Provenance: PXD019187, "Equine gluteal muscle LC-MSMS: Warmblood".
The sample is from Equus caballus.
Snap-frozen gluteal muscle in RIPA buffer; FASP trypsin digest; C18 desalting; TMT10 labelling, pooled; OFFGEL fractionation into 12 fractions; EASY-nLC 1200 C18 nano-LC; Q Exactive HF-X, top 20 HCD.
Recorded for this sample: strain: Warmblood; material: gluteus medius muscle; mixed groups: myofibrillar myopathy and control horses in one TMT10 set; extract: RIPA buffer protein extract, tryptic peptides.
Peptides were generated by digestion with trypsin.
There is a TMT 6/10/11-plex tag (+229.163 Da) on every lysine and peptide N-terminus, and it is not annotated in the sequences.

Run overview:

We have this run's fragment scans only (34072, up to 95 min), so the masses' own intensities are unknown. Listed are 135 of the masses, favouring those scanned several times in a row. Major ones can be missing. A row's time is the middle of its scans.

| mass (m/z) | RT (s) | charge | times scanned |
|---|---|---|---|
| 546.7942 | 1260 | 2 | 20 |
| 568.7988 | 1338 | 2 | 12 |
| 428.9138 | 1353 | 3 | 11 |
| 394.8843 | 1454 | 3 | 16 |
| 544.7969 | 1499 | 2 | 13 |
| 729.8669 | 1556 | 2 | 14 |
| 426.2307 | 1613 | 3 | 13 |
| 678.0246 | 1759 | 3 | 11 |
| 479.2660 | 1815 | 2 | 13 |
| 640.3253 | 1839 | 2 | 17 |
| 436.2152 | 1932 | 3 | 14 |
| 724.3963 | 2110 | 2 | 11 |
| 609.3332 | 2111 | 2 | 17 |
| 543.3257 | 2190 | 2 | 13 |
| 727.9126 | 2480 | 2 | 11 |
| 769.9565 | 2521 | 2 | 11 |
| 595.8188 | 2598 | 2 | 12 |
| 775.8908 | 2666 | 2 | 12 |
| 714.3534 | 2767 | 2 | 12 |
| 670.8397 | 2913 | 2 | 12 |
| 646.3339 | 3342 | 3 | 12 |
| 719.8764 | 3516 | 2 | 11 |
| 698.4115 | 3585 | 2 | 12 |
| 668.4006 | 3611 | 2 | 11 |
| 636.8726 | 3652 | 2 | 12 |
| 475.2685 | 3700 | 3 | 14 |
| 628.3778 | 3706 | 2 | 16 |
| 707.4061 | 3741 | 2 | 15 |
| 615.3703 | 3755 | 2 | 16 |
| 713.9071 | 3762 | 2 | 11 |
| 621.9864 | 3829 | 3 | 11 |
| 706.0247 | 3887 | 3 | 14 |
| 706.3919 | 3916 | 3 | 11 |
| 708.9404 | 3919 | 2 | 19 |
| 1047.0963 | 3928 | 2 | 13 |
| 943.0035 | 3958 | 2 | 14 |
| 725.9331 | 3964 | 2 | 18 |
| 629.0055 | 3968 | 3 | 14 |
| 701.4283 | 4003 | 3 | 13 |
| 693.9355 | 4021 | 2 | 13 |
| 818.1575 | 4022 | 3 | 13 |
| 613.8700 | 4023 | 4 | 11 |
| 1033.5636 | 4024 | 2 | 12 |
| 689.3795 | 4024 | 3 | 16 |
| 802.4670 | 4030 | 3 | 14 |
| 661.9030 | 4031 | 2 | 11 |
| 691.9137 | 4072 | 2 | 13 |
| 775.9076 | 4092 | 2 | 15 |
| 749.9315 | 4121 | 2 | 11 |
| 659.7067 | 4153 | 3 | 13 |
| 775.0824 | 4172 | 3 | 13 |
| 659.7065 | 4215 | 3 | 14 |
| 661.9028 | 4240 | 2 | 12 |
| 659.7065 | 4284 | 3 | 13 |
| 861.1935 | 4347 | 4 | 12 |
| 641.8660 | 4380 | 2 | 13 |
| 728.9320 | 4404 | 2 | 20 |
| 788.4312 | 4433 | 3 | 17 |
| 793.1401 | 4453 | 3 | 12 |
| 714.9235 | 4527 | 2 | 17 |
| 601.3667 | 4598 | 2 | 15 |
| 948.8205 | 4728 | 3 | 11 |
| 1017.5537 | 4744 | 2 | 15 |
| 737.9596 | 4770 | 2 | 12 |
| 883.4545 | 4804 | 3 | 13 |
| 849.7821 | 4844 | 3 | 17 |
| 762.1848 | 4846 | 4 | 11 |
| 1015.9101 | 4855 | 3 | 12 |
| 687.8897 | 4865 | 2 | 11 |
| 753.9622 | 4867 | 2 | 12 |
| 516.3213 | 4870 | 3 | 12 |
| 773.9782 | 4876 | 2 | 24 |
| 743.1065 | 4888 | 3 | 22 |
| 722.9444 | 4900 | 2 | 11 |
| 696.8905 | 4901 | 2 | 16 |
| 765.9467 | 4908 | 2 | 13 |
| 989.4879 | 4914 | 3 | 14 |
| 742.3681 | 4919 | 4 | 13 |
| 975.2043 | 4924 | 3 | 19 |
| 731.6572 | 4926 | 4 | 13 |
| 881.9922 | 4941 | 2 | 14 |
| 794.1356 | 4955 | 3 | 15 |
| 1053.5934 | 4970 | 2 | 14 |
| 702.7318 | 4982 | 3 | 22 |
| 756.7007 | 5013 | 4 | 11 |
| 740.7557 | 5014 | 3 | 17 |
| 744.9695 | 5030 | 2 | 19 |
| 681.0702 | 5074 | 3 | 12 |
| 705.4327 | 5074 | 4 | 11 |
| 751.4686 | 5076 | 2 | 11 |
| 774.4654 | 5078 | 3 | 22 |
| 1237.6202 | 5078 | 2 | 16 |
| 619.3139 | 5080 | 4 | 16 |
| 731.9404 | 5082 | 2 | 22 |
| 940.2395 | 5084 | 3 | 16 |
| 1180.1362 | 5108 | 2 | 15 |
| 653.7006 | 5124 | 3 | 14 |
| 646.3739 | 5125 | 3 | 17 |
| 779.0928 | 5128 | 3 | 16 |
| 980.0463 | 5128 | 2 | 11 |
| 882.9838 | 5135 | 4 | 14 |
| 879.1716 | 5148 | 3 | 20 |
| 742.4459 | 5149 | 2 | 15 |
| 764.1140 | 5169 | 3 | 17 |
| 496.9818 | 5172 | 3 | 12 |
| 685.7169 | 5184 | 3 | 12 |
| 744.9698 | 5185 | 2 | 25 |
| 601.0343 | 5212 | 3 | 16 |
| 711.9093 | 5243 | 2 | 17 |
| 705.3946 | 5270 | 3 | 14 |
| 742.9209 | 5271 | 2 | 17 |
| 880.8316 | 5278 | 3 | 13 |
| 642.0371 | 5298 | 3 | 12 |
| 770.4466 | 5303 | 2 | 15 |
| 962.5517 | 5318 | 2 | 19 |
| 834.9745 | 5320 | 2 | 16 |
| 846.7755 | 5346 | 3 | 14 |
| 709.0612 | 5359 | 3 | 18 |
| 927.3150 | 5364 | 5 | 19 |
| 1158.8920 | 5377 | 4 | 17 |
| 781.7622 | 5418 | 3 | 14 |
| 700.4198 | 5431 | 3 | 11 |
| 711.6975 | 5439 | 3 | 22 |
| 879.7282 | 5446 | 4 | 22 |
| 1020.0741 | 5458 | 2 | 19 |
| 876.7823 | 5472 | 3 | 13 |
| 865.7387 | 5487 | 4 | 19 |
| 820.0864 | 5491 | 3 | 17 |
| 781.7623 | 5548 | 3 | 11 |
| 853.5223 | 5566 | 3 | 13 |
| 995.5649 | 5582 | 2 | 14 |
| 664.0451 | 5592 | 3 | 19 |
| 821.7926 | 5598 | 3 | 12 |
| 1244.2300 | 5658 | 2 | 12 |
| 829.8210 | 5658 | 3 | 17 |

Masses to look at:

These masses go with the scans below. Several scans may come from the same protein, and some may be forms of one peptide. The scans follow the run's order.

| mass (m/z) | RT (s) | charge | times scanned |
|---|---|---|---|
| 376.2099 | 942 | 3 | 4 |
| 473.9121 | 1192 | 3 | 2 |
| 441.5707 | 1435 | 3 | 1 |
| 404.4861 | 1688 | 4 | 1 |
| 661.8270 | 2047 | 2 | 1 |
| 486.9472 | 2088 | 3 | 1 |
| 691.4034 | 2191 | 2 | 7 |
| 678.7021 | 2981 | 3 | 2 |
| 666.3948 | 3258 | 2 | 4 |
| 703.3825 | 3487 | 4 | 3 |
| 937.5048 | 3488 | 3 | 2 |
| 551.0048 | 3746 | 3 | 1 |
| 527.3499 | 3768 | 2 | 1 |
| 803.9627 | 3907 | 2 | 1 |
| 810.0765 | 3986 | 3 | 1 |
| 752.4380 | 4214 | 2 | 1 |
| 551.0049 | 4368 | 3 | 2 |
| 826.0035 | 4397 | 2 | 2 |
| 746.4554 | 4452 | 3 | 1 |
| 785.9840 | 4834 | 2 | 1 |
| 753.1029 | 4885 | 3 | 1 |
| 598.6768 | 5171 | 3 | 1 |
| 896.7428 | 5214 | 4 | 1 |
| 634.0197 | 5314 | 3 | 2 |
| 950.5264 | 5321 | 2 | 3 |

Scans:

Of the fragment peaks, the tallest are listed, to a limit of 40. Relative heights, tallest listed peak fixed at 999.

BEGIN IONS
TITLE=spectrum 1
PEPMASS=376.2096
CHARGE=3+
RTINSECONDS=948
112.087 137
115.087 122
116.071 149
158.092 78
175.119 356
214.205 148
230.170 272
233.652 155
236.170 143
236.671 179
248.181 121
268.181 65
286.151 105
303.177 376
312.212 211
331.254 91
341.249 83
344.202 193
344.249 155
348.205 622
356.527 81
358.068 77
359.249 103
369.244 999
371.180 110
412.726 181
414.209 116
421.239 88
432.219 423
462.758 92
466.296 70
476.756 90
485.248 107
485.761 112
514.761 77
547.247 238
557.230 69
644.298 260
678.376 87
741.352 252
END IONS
Leading candidate: RPPDEQR
Match probability: 0.99
From: Elongin-B (ELOB, A0A3Q2HMR3)
What each peak is:
- Imm-R-NH3, 112.087
- y(1)-NH3, 158.092
- y(1), 175.119
- whole tag, 230.170
- b(2)-NH3 2+, 233.652
- y(2)-NH3, 286.151
- y(2), 303.177
- b(4) 2+, 348.205
- y(6) 2+, 371.180
- b(5) 2+, 412.726
- y(3)-H2O, 414.209
- y(3), 432.219
- b(2)-NH3, 466.296
- b(6) 2+, 476.756
- y(4), 547.247
- y(5), 644.298
- b(4)-NH3, 678.376
- y(6), 741.352

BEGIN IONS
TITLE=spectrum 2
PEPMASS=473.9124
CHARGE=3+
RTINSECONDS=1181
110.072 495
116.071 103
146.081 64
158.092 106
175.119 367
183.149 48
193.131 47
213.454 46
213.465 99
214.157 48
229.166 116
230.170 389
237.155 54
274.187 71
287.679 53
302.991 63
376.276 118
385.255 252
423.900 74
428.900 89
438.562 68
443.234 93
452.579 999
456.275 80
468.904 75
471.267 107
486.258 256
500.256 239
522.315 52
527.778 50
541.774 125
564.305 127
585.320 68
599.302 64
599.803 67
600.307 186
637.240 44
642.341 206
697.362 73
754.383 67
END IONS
Leading candidate: SREGPENM(ox)VR
Match probability: 0.99
From: ASPSCR1 tether for SLC2A4, UBX domain containing (ASPSCR1, A0A3Q2GTS7)
What each peak is:
- y(1)-NH3, 158.092
- y(1), 175.119
- whole tag, 230.170
- b(2) 2+, 237.155
- y(2), 274.187
- b(6) 2+, 443.234
- precursor-CH4SO 3+, 452.579
- b(2)-NH3, 456.275
- y(4)-CH4SO, 471.267
- b(7) 2+, 500.256
- b(3)-NH3, 585.320
- y(5)-CH4SO, 600.307
- b(4)-NH3, 642.341
- y(6)-CH4SO, 697.362
- y(7)-CH4SO, 754.383

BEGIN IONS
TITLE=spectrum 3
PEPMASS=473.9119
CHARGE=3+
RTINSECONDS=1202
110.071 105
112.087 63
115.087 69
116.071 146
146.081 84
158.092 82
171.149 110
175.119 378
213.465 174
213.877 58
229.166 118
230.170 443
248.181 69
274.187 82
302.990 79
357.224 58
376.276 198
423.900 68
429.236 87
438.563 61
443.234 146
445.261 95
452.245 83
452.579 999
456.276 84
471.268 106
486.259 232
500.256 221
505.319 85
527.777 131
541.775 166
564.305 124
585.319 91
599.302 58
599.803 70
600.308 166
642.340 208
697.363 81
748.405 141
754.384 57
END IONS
The same precursor as scan 2 and at about the same time. The peaks in common include that scan's b(6) 2+, b(7) 2+, y(1) and y(2).
Leading candidate: SREGPENM(ox)VR
Match probability: 0.90
From: ASPSCR1 tether for SLC2A4, UBX domain containing (ASPSCR1, A0A3Q2GTS7)
What each peak is:
- Imm-R-NH3, 112.087
- y(1)-NH3, 158.092
- y(1), 175.119
- whole tag, 230.170
- y(2), 274.187
- y(3)-CH4SO, 357.224
- b(6) 2+, 443.234
- precursor-CH4SO 3+, 452.579
- b(2)-NH3, 456.276
- y(4)-CH4SO, 471.268
- b(7) 2+, 500.256
- b(3)-NH3, 585.319
- y(5)-CH4SO, 600.308
- b(4)-NH3, 642.340
- y(6)-CH4SO, 697.363
- y(7)-CH4SO, 754.384

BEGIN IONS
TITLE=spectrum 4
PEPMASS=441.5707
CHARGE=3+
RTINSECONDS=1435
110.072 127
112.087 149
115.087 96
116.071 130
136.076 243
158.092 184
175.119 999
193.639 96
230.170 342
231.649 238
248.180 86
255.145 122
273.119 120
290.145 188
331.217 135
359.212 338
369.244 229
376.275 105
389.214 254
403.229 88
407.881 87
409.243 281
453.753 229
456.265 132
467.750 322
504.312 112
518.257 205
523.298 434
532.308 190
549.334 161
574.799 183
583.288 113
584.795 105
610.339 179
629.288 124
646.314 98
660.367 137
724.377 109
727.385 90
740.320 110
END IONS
Leading candidate: RYQQEVDR
Match probability: 0.99
From: Kinesin-like protein (KIF5B, A0A9L0RR41)
What each peak is:
- Imm-R-NH3, 112.087
- Imm-Y, 136.076
- y(1)-NH3, 158.092
- y(1), 175.119
- b(1) 2+, 193.639
- whole tag, 230.170
- y(2)-NH3, 273.119
- y(2), 290.145
- y(3), 389.214
- b(4) 2+, 403.229
- b(5) 2+, 467.750
- y(4), 518.257
- b(2)-NH3, 532.308
- b(2), 549.334
- b(7) 2+, 574.799
- y(5)-NH3, 629.288
- y(5), 646.314
- b(3)-NH3, 660.367

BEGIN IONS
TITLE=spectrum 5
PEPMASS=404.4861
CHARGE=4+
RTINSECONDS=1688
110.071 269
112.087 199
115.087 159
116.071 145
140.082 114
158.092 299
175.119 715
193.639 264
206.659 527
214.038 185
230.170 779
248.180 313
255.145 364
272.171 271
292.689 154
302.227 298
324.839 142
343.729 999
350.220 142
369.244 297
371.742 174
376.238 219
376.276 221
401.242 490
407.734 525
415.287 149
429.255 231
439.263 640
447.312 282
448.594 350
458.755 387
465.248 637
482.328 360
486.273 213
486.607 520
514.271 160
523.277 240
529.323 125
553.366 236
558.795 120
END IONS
Leading candidate: RIAEDDGKPR
Match probability: 0.99
From: Dystroglycan 1 (DAG1, A0A9L0RPA3)
What each peak is:
- Imm-R-NH3, 112.087
- y(1)-NH3, 158.092
- y(1), 175.119
- b(1) 2+, 193.639
- whole tag, 230.170
- y(2)-NH3, 255.145
- y(2), 272.171
- y(4) 2+, 343.729
- b(4) 2+, 350.220
- y(5) 2+, 401.242
- b(5) 2+, 407.734
- GK internal, 415.287
- b(8) 3+, 448.594
- y(6) 2+, 458.755
- b(6) 2+, 465.248
- b(2)-NH3, 482.328
- y(7)-H2O 2+, 514.271
- y(7) 2+, 523.277
- b(3)-NH3, 553.366
- y(8) 2+, 558.795

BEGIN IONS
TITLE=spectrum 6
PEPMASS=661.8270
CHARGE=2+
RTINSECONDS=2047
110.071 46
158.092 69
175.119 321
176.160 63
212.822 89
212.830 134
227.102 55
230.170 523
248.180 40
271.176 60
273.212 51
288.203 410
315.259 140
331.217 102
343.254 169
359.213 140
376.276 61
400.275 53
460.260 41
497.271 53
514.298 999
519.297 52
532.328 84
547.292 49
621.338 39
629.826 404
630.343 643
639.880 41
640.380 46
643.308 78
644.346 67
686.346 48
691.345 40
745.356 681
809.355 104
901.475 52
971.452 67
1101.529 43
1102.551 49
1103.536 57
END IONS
Leading candidate: ETSM(ox)DPELR
Match probability: 0.99
From: Sepiapterin reductase (SPR, F7BPB8)
What each peak is:
- y(1)-NH3, 158.092
- y(1), 175.119
- whole tag, 230.170
- y(2)-NH3, 271.176
- y(2), 288.203
- a(1), 331.217
- b(1), 359.213
- b(2), 460.260
- y(4)-NH3, 497.271
- y(4), 514.298
- a(3), 519.297
- b(3), 547.292
- precursor-CH4SO 2+, 629.826
- b(5)-CH4SO, 745.356
- b(5), 809.355
- b(7)-CH4SO, 971.452

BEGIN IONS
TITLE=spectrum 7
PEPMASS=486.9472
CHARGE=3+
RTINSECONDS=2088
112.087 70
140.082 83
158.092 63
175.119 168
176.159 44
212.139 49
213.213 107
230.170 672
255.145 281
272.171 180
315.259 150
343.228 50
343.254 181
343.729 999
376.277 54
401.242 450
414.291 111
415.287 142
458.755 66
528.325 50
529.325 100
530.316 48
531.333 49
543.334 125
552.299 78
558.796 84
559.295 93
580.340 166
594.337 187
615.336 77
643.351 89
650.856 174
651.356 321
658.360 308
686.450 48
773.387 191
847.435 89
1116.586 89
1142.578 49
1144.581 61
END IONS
Relative to scan 5, this peptide measures about 156.10 Da lighter. Recurring here: scan 5's y(1), y(2), y(4) 2+, y(5) 2+, y(6) 2+ and y(8) 2+.
Leading candidate: IAEDDGKPR
Match probability: 0.99
From: Dystroglycan 1 (DAG1, A0A9L0RPA3)
What each peak is:
- Imm-R-NH3, 112.087
- y(1)-NH3, 158.092
- y(1), 175.119
- whole tag, 230.170
- y(2)-NH3, 255.145
- y(2), 272.171
- a(1), 315.259
- b(1), 343.254
- y(4) 2+, 343.729
- y(5) 2+, 401.242
- b(2), 414.291
- GK internal, 415.287
- y(6) 2+, 458.755
- DGK internal, 530.316
- b(3), 543.334
- y(8) 2+, 558.796
- y(8) 2+ iso1, 559.295
- b(7) 2+, 594.337
- b(4), 658.360
- y(4), 686.450
- b(5), 773.387
- y(8), 1116.586

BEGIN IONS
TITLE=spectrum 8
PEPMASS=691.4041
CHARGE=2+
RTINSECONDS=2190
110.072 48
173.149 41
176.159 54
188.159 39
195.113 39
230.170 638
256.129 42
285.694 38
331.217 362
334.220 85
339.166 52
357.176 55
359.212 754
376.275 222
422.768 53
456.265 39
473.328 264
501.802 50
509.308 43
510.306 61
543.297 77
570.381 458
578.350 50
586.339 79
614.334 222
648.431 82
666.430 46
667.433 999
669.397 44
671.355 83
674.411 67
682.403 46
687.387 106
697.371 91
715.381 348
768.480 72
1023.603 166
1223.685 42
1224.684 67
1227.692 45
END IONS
Leading candidate: none found

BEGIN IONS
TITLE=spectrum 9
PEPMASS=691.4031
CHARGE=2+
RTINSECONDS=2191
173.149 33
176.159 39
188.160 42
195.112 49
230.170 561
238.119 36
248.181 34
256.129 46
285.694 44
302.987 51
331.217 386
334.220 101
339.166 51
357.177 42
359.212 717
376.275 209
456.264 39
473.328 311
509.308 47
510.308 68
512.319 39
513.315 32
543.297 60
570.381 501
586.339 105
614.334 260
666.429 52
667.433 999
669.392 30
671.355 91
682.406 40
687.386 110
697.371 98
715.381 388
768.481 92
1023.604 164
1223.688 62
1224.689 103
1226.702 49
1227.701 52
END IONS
Leading candidate: none found

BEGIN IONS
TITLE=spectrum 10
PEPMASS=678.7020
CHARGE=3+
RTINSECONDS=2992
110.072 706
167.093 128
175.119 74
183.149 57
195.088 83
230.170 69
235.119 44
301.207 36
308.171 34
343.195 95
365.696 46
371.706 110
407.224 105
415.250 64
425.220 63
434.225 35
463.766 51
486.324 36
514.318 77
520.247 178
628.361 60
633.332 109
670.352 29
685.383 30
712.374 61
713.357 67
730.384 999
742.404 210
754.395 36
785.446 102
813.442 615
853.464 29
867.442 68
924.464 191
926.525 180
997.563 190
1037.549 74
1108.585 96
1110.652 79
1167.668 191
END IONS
Leading candidate: ANVNGGAIALGHPLGGSGSR
Match probability: 0.99
From: Mitochondrial 3-ketoacyl-CoA thiolase-like protein (ACAA2, K9K2H8)
What each peak is:
- Imm-H, 110.072
- GH-CO internal, 167.093
- y(1), 175.119
- GH internal, 195.088
- whole tag, 230.170
- HP internal, 235.119
- b(1), 301.207
- LGH internal, 308.171
- y(8) 2+, 365.696
- b(2), 415.250
- y(9)-H2O 2+, 425.220
- y(9) 2+, 434.225
- a(3), 486.324
- b(3), 514.318
- y(6), 520.247
- b(4), 628.361
- y(7), 633.332
- b(5), 685.383
- y(8)-H2O, 712.374
- y(8)-NH3, 713.357
- y(8), 730.384
- b(6), 742.404
- a(7), 785.446
- b(7), 813.442
- y(9), 867.442
- y(10), 924.464
- b(8), 926.525
- b(9), 997.563
- y(11), 1037.549
- y(12), 1108.585
- b(10), 1110.652
- b(11), 1167.668

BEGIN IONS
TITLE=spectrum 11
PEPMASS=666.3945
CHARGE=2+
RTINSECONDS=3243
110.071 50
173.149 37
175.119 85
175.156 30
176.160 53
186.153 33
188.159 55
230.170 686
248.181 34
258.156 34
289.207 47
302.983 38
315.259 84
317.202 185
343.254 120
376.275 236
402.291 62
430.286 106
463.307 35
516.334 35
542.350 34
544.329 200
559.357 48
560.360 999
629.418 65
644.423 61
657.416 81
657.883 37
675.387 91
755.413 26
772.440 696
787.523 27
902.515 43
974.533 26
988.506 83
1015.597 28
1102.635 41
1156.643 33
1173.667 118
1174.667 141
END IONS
Leading candidate: SLNLDPSK
Match probability: 0.99
From: Mitochondrial 3-ketoacyl-CoA thiolase-like protein (ACAA2, K9K2H8)
What each peak is:
- whole tag, 230.170
- a(1), 289.207
- b(1), 317.202
- y(1), 376.275
- a(2), 402.291
- b(2), 430.286
- y(2), 463.307
- a(3), 516.334
- y(3)-H2O, 542.350
- b(3), 544.329
- y(3), 560.360
- a(4), 629.418
- b(4), 657.416
- precursor-NH3 2+, 657.883
- y(4), 675.387
- b(5)-NH3, 755.413
- b(5), 772.440
- y(6), 902.515
- y(7), 1015.597

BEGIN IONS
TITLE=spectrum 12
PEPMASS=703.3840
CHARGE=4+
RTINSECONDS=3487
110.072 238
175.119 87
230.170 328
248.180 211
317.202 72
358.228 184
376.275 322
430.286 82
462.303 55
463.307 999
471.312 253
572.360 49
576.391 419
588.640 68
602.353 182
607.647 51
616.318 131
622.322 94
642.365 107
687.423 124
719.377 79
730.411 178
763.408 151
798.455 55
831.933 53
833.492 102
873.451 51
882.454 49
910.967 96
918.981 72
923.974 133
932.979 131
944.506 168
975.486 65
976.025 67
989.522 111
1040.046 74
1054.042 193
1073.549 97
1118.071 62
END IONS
Leading candidate: QIMQVDEHARPQTTLEQLSK
Match probability: 0.99
From: Mitochondrial 3-ketoacyl-CoA thiolase-like protein (ACAA2, K9K2H8)
What each peak is:
- Imm-H, 110.072
- whole tag, 230.170
- b(1), 358.228
- y(1), 376.275
- y(2), 463.307
- b(2), 471.312
- y(3), 576.391
- b(13) 3+, 588.640
- b(3), 602.353
- b(14) 3+, 622.322
- y(4)-NH3, 687.423
- b(10) 2+, 719.377
- b(4), 730.411
- b(12) 2+, 831.933
- y(5), 833.492
- b(13)-H2O 2+, 873.451
- b(13) 2+, 882.454
- b(14)-H2O 2+, 923.974
- b(14) 2+, 932.979
- b(6), 944.506
- b(15) 2+, 989.522
- b(16) 2+, 1054.042
- b(7), 1073.549
- b(17) 2+, 1118.071

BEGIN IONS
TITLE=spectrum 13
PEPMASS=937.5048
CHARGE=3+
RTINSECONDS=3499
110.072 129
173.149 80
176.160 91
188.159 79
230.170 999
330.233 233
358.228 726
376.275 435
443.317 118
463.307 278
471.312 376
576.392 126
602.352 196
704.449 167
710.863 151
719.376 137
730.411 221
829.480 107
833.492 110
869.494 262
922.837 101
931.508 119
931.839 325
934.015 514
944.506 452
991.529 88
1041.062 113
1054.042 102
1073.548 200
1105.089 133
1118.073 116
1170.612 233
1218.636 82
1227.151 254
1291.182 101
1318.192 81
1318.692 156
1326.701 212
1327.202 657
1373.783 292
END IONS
The same neutral mass as scan 12, at another charge and at about the same time. The peaks in common include that scan's b(7), b(10) 2+, b(16) 2+, b(17) 2+, y(1), y(2), y(3) and y(5).
Leading candidate: QIMQVDEHARPQTTLEQLSK
Match probability: 0.99
From: Mitochondrial 3-ketoacyl-CoA thiolase-like protein (ACAA2, K9K2H8)
What each peak is:
- Imm-H, 110.072
- whole tag, 230.170
- a(1), 330.233
- b(1), 358.228
- y(1), 376.275
- a(2), 443.317
- y(2), 463.307
- b(2), 471.312
- y(3), 576.392
- b(3), 602.352
- y(4), 704.449
- b(10)-NH3 2+, 710.863
- b(10) 2+, 719.376
- b(4), 730.411
- b(5), 829.480
- y(5), 833.492
- y(13) 2+, 869.494
- precursor-H2O 3+, 931.508
- precursor-NH3 3+, 931.839
- y(14) 2+, 934.015
- b(6), 944.506
- y(15) 2+, 991.529
- y(16) 2+, 1041.062
- b(16) 2+, 1054.042
- b(7), 1073.548
- y(17) 2+, 1105.089
- b(17) 2+, 1118.073
- y(18) 2+, 1170.612
- y(19)-NH3 2+, 1218.636
- y(19) 2+, 1227.151
- y(10), 1373.783

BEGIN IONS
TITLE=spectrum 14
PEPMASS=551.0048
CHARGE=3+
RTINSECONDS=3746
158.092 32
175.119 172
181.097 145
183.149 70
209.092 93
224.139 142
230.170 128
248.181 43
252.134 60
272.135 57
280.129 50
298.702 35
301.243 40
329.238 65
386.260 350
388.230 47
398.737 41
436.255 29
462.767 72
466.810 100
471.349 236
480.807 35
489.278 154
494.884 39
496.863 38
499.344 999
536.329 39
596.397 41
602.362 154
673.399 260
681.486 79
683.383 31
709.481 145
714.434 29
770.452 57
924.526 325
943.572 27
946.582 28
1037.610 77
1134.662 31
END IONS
Leading candidate: VGIPIATPALTVNR
Match probability: 0.99
From: Mitochondrial 3-ketoacyl-CoA thiolase-like protein (ACAA2, K9K2H8)
What each peak is:
- y(1)-NH3, 158.092
- y(1), 175.119
- whole tag, 230.170
- y(2)-NH3, 272.135
- a(1), 301.243
- b(1), 329.238
- b(2), 386.260
- y(3), 388.230
- y(8) 2+, 436.255
- y(9)-H2O 2+, 462.767
- a(3), 471.349
- y(4), 489.278
- b(3), 499.344
- b(4), 596.397
- y(5), 602.362
- y(6), 673.399
- a(5), 681.486
- b(5), 709.481
- y(7), 770.452
- y(9)-H2O, 924.526
- y(10)-H2O, 1037.610
- y(11)-H2O, 1134.662

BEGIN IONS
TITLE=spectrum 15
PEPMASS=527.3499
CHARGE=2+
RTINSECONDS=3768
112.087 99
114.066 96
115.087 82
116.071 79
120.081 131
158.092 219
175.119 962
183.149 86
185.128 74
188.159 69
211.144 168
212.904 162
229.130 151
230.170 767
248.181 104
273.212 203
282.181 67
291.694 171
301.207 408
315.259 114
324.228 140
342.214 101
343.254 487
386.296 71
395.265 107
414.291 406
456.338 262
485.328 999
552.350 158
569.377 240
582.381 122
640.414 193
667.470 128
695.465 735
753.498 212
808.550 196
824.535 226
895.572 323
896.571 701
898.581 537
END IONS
Leading candidate: ALAPLLAR
Match probability: 0.99
From: Sepiapterin reductase (SPR, F7BPB8)
What each peak is:
- Imm-R-NH3, 112.087
- y(1)-NH3, 158.092
- y(1), 175.119
- PL-CO internal, 183.149
- LA internal, 185.128
- PL internal, 211.144
- y(2)-NH3, 229.130
- whole tag, 230.170
- a(1), 273.212
- LAP internal, 282.181
- b(1), 301.207
- PLL internal, 324.228
- y(3)-NH3, 342.214
- a(2), 386.296
- LAPL internal, 395.265
- b(2), 414.291
- b(3), 485.328
- y(5)-NH3, 552.350
- y(5), 569.377
- b(4), 582.381
- y(6), 640.414
- a(5), 667.470
- b(5), 695.465
- y(7), 753.498
- b(6), 808.550

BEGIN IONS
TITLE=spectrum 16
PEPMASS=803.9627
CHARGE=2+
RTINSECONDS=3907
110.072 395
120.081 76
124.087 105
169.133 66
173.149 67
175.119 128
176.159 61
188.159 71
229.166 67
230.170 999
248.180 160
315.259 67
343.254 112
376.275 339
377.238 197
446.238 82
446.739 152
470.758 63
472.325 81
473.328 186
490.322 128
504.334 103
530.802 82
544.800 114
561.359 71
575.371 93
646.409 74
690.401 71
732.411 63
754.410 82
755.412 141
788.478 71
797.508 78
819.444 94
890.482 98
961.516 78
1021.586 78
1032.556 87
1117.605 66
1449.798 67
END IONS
Leading candidate: FIAEEAAAAGAK
Match probability: 0.99
From: Inositol-1-monophosphatase (IMPA2, F6R2H7)
What each peak is:
- Imm-F, 120.081
- whole tag, 230.170
- y(1), 376.275
- b(1), 377.238
- b(2), 490.322
- y(3), 504.334
- b(3), 561.359
- y(4), 575.371
- y(5), 646.409
- b(4), 690.401
- y(7), 788.478
- b(5), 819.444
- b(6), 890.482
- b(7), 961.516
- b(8), 1032.556
- y(10), 1117.605

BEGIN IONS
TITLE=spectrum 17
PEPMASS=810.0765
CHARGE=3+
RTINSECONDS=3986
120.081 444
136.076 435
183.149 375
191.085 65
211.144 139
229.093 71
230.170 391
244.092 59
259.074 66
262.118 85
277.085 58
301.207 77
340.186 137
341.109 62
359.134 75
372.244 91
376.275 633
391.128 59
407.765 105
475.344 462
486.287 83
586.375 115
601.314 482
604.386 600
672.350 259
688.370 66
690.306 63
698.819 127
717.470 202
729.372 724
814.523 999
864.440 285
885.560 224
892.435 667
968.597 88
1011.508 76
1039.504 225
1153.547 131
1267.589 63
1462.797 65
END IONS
Leading candidate: AANDAGYFNNEM(ox)APIEVK
Match probability: 0.99
From: Mitochondrial 3-ketoacyl-CoA thiolase-like protein (ACAA2, K9K2H8)
What each peak is:
- Imm-F, 120.081
- Imm-Y, 136.076
- PI-CO internal, 183.149
- PI internal, 211.144
- NN internal, 229.093
- whole tag, 230.170
- NE internal, 244.092
- EM(ox)-H2O internal, 259.074
- FN internal, 262.118
- EM(ox) internal, 277.085
- b(1), 301.207
- PIE internal, 340.186
- b(2), 372.244
- y(1), 376.275
- NEM(ox) internal, 391.128
- y(5) 2+, 407.765
- y(2), 475.344
- b(3), 486.287
- y(3)-H2O, 586.375
- b(4), 601.314
- y(3), 604.386
- b(5), 672.350
- y(4), 717.470
- b(6), 729.372
- y(5), 814.523
- a(7), 864.440
- y(6), 885.560
- b(7), 892.435
- y(7)-CH4SO, 968.597
- a(8), 1011.508
- b(8), 1039.504
- b(9), 1153.547
- b(10), 1267.589

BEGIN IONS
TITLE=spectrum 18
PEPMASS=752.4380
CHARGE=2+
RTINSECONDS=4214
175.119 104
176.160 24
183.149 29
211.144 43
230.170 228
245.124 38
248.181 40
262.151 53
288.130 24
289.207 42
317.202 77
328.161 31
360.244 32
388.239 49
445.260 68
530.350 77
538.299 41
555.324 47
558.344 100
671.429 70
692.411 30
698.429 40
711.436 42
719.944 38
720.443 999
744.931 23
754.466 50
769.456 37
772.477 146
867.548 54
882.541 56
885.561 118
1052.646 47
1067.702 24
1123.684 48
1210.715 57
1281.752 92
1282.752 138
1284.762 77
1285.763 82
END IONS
Leading candidate: SAGILTLPIM(ox)SR
Match probability: 0.99
From: Glycerophosphocholine phosphodiesterase GPCPD1 (GPCPD1, A0A3Q2ICJ7)
What each peak is:
- y(1), 175.119
- whole tag, 230.170
- y(2)-NH3, 245.124
- y(2), 262.151
- a(1), 289.207
- b(1), 317.202
- a(2), 360.244
- b(2), 388.239
- b(3), 445.260
- a(4), 530.350
- y(5)-CH4SO, 555.324
- b(4), 558.344
- b(5), 671.429
- precursor-CH4SO 2+, 720.443
- b(6)-H2O, 754.466
- y(7)-CH4SO, 769.456
- b(6), 772.477
- b(7)-H2O, 867.548
- y(8)-CH4SO, 882.541
- b(7), 885.561
- y(10)-CH4SO, 1052.646
- y(11)-CH4SO, 1123.684

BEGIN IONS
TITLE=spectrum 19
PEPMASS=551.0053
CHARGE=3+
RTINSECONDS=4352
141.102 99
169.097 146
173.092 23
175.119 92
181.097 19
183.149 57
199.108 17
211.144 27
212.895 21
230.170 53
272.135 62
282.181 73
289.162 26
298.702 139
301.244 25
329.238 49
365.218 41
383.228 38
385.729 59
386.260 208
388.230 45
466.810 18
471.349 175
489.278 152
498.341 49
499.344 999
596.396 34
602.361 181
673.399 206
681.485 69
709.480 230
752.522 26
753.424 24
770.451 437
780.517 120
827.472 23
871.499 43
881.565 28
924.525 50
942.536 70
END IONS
The same precursor as scan 14, but 10 min later. Shared peaks include that scan's b(4), b(5), y(1), y(3), y(4), y(5), y(6) and y(7).
Leading candidate: VGIPIATPALTVNR
Match probability: 0.99
From: Mitochondrial 3-ketoacyl-CoA thiolase-like protein (ACAA2, K9K2H8)
What each peak is:
- PA-CO internal, 141.102
- PA internal, 169.097
- AT internal, 173.092
- y(1), 175.119
- TP-H2O internal, 181.097
- IP-CO internal, 183.149
- TP internal, 199.108
- IP internal, 211.144
- whole tag, 230.170
- y(2)-NH3, 272.135
- PIA internal, 282.181
- y(2), 289.162
- a(1), 301.244
- b(1), 329.238
- PIAT internal, 383.228
- y(7) 2+, 385.729
- b(2), 386.260
- y(3), 388.230
- a(3), 471.349
- y(4), 489.278
- b(3), 499.344
- b(4), 596.396
- y(5), 602.361
- y(6), 673.399
- a(5), 681.485
- b(5), 709.480
- a(6), 752.522
- y(7)-NH3, 753.424
- y(7), 770.451
- b(6), 780.517
- y(8), 871.499
- b(7), 881.565
- y(9)-H2O, 924.525
- y(9), 942.536

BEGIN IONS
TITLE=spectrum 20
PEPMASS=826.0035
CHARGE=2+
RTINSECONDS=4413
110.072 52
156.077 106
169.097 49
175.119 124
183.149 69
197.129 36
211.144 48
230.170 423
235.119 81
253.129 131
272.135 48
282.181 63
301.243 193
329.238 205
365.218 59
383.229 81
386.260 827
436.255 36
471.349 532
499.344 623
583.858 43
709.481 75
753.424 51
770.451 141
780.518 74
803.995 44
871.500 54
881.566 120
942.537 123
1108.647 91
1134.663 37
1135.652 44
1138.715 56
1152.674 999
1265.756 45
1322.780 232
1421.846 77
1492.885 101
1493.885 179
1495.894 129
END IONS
The same neutral mass as scan 14, in a different charge state, but 11 min later. Shared peaks include that scan's b(1), b(2), b(3), b(5), y(1), y(7) and y(8) 2+.
Leading candidate: VGIPIATPALTVNR
Match probability: 0.99
From: Mitochondrial 3-ketoacyl-CoA thiolase-like protein (ACAA2, K9K2H8)
What each peak is:
- PA internal, 169.097
- y(1), 175.119
- IP-CO internal, 183.149
- IP internal, 211.144
- whole tag, 230.170
- y(2)-NH3, 272.135
- PIA internal, 282.181
- a(1), 301.243
- b(1), 329.238
- PIAT internal, 383.229
- b(2), 386.260
- y(8) 2+, 436.255
- a(3), 471.349
- b(3), 499.344
- b(5), 709.481
- y(7)-NH3, 753.424
- y(7), 770.451
- b(6), 780.518
- y(8), 871.500
- b(7), 881.566
- y(9), 942.537
- y(11)-H2O, 1134.663
- y(11)-NH3, 1135.652
- y(11), 1152.674
- y(12), 1265.756
- y(13), 1322.780

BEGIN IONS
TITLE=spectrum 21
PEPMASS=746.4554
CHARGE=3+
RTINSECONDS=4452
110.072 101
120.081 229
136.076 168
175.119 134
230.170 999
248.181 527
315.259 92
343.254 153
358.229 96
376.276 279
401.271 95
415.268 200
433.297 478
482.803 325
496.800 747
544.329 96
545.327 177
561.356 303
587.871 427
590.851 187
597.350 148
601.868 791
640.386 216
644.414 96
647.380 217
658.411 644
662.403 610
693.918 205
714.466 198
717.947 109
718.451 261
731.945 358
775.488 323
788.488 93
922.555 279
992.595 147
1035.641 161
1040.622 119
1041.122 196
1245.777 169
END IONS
Leading candidate: QNKYPILFLTQGK
Match probability: 0.99
From: Glycerophosphocholine phosphodiesterase GPCPD1 (GPCPD1, A0A3Q2ICJ7)
What each peak is:
- Imm-F, 120.081
- Imm-Y, 136.076
- whole tag, 230.170
- b(1), 358.229
- y(1), 376.276
- b(3) 2+, 415.268
- y(2), 433.297
- b(4) 2+, 496.800
- y(3)-NH3, 544.329
- b(5) 2+, 545.327
- y(3), 561.356
- b(6) 2+, 601.868
- b(7) 2+, 658.411
- y(4), 662.403
- b(8) 2+, 731.945
- y(5), 775.488
- b(9) 2+, 788.488
- y(6), 922.555
- b(4), 992.595
- y(7), 1035.641
- y(9), 1245.777

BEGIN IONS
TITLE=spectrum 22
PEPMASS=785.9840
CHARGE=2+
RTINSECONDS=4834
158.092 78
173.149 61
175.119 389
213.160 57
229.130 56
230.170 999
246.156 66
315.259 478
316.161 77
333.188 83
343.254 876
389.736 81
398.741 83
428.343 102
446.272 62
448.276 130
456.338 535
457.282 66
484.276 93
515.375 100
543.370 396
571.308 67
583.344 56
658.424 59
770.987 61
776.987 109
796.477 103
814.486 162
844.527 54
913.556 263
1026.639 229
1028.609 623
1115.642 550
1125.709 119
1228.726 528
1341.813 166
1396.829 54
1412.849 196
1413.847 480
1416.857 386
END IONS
Leading candidate: LLSPSSVLVISAR
Match probability: 0.99
From: Sepiapterin reductase (SPR, F7BPB8)
What each peak is:
- y(1)-NH3, 158.092
- y(1), 175.119
- VL internal, 213.160
- y(2)-NH3, 229.130
- whole tag, 230.170
- y(2), 246.156
- a(1), 315.259
- y(3)-NH3, 316.161
- y(3), 333.188
- b(1), 343.254
- a(2), 428.343
- y(4), 446.272
- b(2), 456.338
- PSSVL internal, 484.276
- a(3), 515.375
- b(3), 543.370
- PSSVLV internal, 583.344
- y(6), 658.424
- precursor-H2O 2+, 776.987
- b(6)-H2O, 796.477
- b(6), 814.486
- y(8), 844.527
- b(7), 913.556
- b(8), 1026.639
- y(10), 1028.609
- y(11), 1115.642
- b(9), 1125.709
- y(12), 1228.726

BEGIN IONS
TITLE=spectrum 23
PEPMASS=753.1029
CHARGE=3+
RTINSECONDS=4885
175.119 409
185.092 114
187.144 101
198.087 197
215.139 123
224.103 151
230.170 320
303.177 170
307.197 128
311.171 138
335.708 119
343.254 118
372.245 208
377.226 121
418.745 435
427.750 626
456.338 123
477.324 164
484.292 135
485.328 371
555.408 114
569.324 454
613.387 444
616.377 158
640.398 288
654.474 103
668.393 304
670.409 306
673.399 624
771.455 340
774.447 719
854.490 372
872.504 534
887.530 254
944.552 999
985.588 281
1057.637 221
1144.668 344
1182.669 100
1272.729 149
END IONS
Leading candidate: AALQGTTLQSLGLTGGSAIIR
Match probability: 0.99
From: ASPSCR1 tether for SLC2A4, UBX domain containing (ASPSCR1, A0A3Q2GTS7)
What each peak is:
- y(1), 175.119
- TL-CO internal, 187.144
- TL internal, 215.139
- whole tag, 230.170
- b(2), 372.245
- b(3), 485.328
- b(4), 613.387
- y(6), 616.377
- b(5), 670.409
- y(7), 673.399
- b(6), 771.455
- y(8), 774.447
- b(7)-H2O, 854.490
- b(7), 872.504
- y(9), 887.530
- y(10), 944.552
- b(8), 985.588
- y(11), 1057.637
- y(12), 1144.668
- b(10)-H2O, 1182.669
- y(13), 1272.729

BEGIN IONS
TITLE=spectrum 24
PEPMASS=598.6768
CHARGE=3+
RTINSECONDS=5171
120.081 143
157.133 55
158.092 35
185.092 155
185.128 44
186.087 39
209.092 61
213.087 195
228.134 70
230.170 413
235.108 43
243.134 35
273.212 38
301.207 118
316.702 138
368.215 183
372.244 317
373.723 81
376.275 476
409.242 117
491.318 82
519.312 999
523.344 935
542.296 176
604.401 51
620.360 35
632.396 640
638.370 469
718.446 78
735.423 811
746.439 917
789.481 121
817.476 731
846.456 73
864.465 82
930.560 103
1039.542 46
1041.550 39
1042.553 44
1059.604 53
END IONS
Leading candidate: AAFLNALEPDFK
Match probability: 0.99
From: Dystroglycan 1 (DAG1, A0A9L0RPA3)
What each peak is:
- Imm-F, 120.081
- AL-CO internal, 157.133
- NA-CO internal, 158.092
- PD-CO internal, 185.092
- AL internal, 185.128
- NA internal, 186.087
- PD internal, 213.087
- LN internal, 228.134
- whole tag, 230.170
- LE internal, 243.134
- a(1), 273.212
- b(1), 301.207
- y(4) 2+, 368.215
- b(2), 372.244
- y(1), 376.275
- a(3), 491.318
- b(3), 519.312
- y(2), 523.344
- a(4), 604.401
- y(3)-H2O, 620.360
- b(4), 632.396
- y(3), 638.370
- a(5), 718.446
- y(4), 735.423
- b(5), 746.439
- a(6), 789.481
- b(6), 817.476
- y(5)-H2O, 846.456
- y(5), 864.465
- b(7), 930.560
- b(8), 1059.604

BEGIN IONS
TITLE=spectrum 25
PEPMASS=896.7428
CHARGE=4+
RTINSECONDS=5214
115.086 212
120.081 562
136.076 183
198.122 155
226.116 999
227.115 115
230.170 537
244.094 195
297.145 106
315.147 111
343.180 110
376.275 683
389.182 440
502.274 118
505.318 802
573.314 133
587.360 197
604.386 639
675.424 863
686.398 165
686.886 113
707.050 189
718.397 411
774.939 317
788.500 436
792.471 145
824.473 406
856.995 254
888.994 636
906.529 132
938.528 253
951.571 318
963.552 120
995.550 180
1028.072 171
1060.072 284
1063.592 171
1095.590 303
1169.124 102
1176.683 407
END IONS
Leading candidate: TGLSLKDM(ox)DLVEVNEAFAPQYLAVEK
Match probability: 0.99
From: Mitochondrial 3-ketoacyl-CoA thiolase-like protein (ACAA2, K9K2H8)
What each peak is:
- Imm-F, 120.081
- Imm-Y, 136.076
- whole tag, 230.170
- NE internal, 244.094
- y(1), 376.275
- PQY internal, 389.182
- y(2), 505.318
- b(7) 2+, 587.360
- y(3), 604.386
- y(4), 675.424
- b(9) 2+, 718.397
- b(10) 2+, 774.939
- y(5), 788.500
- b(11) 2+, 824.473
- b(12) 2+, 888.994
- b(13) 2+, 938.528
- y(6), 951.571
- b(14) 2+, 995.550
- b(15) 2+, 1060.072
- b(16) 2+, 1095.590
- b(17) 2+, 1169.124
- y(8), 1176.683

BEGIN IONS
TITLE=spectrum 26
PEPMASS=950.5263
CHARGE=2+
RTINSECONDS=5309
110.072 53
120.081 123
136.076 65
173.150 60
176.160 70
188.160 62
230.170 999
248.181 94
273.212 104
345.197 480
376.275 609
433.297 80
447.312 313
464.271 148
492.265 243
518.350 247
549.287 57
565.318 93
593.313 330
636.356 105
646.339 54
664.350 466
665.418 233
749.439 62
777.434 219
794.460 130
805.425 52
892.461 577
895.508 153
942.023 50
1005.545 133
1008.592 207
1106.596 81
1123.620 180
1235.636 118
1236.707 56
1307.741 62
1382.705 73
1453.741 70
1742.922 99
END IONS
Leading candidate: DFTAIDLTEFAAK
Match probability: 0.99
From: Mitochondrial 3-ketoacyl-CoA thiolase-like protein (ACAA2, K9K2H8)
What each peak is:
- Imm-F, 120.081
- whole tag, 230.170
- b(1), 345.197
- y(1), 376.275
- y(2), 447.312
- a(2), 464.271
- b(2), 492.265
- y(3), 518.350
- a(3), 565.318
- b(3), 593.313
- a(4), 636.356
- b(4)-H2O, 646.339
- b(4), 664.350
- y(4), 665.418
- a(5), 749.439
- b(5), 777.434
- y(5), 794.460
- b(6), 892.461
- y(6), 895.508
- b(7), 1005.545
- y(7), 1008.592
- b(8), 1106.596
- y(8), 1123.620
- b(9), 1235.636
- y(9), 1236.707
- y(10), 1307.741
- b(10), 1382.705
- b(11), 1453.741

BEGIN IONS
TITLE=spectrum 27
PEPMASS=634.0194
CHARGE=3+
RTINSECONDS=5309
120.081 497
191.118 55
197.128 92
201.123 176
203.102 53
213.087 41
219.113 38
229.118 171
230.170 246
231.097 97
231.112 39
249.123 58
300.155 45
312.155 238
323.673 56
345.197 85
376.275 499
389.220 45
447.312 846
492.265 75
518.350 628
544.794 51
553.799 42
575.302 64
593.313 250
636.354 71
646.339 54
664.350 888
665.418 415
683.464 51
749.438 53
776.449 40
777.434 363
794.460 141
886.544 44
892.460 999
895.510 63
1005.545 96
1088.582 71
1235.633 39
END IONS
The same neutral mass as scan 26, at another charge and at about the same time. Shared peaks include that scan's b(7), b(9), y(1), y(2), y(3), y(4), y(5) and y(6).
Leading candidate: DFTAIDLTEFAAK
Match probability: 0.99
From: Mitochondrial 3-ketoacyl-CoA thiolase-like protein (ACAA2, K9K2H8)
What each peak is:
- Imm-F, 120.081
- FA-CO internal, 191.118
- ID-CO internal, 201.123
- TE-CO internal, 203.102
- TE-H2O internal, 213.087
- FA internal, 219.113
- ID internal, 229.118
- whole tag, 230.170
- TE internal, 231.097
- FT-H2O internal, 231.112
- FT internal, 249.123
- AID internal, 300.155
- b(1), 345.197
- y(1), 376.275
- y(5)-NH3 2+, 389.220
- y(2), 447.312
- b(2), 492.265
- y(3), 518.350
- y(8)-NH3 2+, 553.799
- b(3)-H2O, 575.302
- b(3), 593.313
- a(4), 636.354
- b(4)-H2O, 646.339
- b(4), 664.350
- y(4), 665.418
- a(5), 749.438
- y(5)-H2O, 776.449
- b(5), 777.434
- y(5), 794.460
- b(6), 892.460
- y(6), 895.510
- b(7), 1005.545
- b(8)-H2O, 1088.582
- b(9), 1235.633

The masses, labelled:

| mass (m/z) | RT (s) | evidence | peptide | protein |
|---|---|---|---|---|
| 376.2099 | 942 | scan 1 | RPPDEQR | ELOB |
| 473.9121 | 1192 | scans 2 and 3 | SREGPENM(ox)VR | ASPSCR1 |
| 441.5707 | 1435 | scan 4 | RYQQEVDR | KIF5B |
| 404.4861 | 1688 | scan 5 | RIAEDDGKPR | DAG1 |
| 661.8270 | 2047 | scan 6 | ETSM(ox)DPELR | SPR |
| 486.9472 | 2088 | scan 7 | IAEDDGKPR | DAG1 |
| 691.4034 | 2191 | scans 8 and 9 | not assigned | - |
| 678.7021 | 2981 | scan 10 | ANVNGGAIALGHPLGGSGSR | ACAA2 |
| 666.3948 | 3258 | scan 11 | SLNLDPSK | ACAA2 |
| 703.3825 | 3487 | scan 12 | QIMQVDEHARPQTTLEQLSK | ACAA2 |
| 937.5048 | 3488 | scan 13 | QIMQVDEHARPQTTLEQLSK | ACAA2 |
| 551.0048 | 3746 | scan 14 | VGIPIATPALTVNR | ACAA2 |
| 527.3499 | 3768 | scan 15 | ALAPLLAR | SPR |
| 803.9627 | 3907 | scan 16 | FIAEEAAAAGAK | IMPA2 |
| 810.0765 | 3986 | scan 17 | AANDAGYFNNEM(ox)APIEVK | ACAA2 |
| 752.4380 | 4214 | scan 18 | SAGILTLPIM(ox)SR | GPCPD1 |
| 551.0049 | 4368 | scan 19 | VGIPIATPALTVNR | ACAA2 |
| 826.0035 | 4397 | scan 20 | VGIPIATPALTVNR | ACAA2 |
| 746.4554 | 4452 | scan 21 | QNKYPILFLTQGK | GPCPD1 |
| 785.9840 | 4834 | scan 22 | LLSPSSVLVISAR | SPR |
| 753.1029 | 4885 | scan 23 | AALQGTTLQSLGLTGGSAIIR | ASPSCR1 |
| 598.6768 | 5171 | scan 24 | AAFLNALEPDFK | DAG1 |
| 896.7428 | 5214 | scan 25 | TGLSLKDM(ox)DLVEVNEAFAPQYLAVEK | ACAA2 |
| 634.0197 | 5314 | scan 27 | DFTAIDLTEFAAK | ACAA2 |
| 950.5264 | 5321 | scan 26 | DFTAIDLTEFAAK | ACAA2 |

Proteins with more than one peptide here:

- Scans 2, 3 and 23: 2 peptides of ASPSCR1 tether for SLC2A4, UBX domain containing (ASPSCR1, A0A3Q2GTS7). These scans cover residues 84-93 and 149-169 of its 639 residues.
- Scans 5, 7 and 24: 3 peptides of Dystroglycan 1 (DAG1, A0A9L0RPA3). These scans cover residues 695-716 of its 910 residues.
- Scans 6, 15 and 22: 3 peptides of Sepiapterin reductase (SPR, F7BPB8). These scans cover residues 28-48 and 217-225 of its 267 residues.
- Scans 10, 11, 12, 13, 14, 17, 19, 20, 25, 26 and 27: 7 peptides of Mitochondrial 3-ketoacyl-CoA thiolase-like protein (ACAA2, K9K2H8). These scans cover residues 26-38, 77-90, 192-209, 215-234 and 307-360 of its 397 residues.
- Scans 18 and 21: 2 peptides of Glycerophosphocholine phosphodiesterase GPCPD1 (GPCPD1, A0A3Q2ICJ7). These scans cover residues 268-279 and 516-528 of its 673 residues.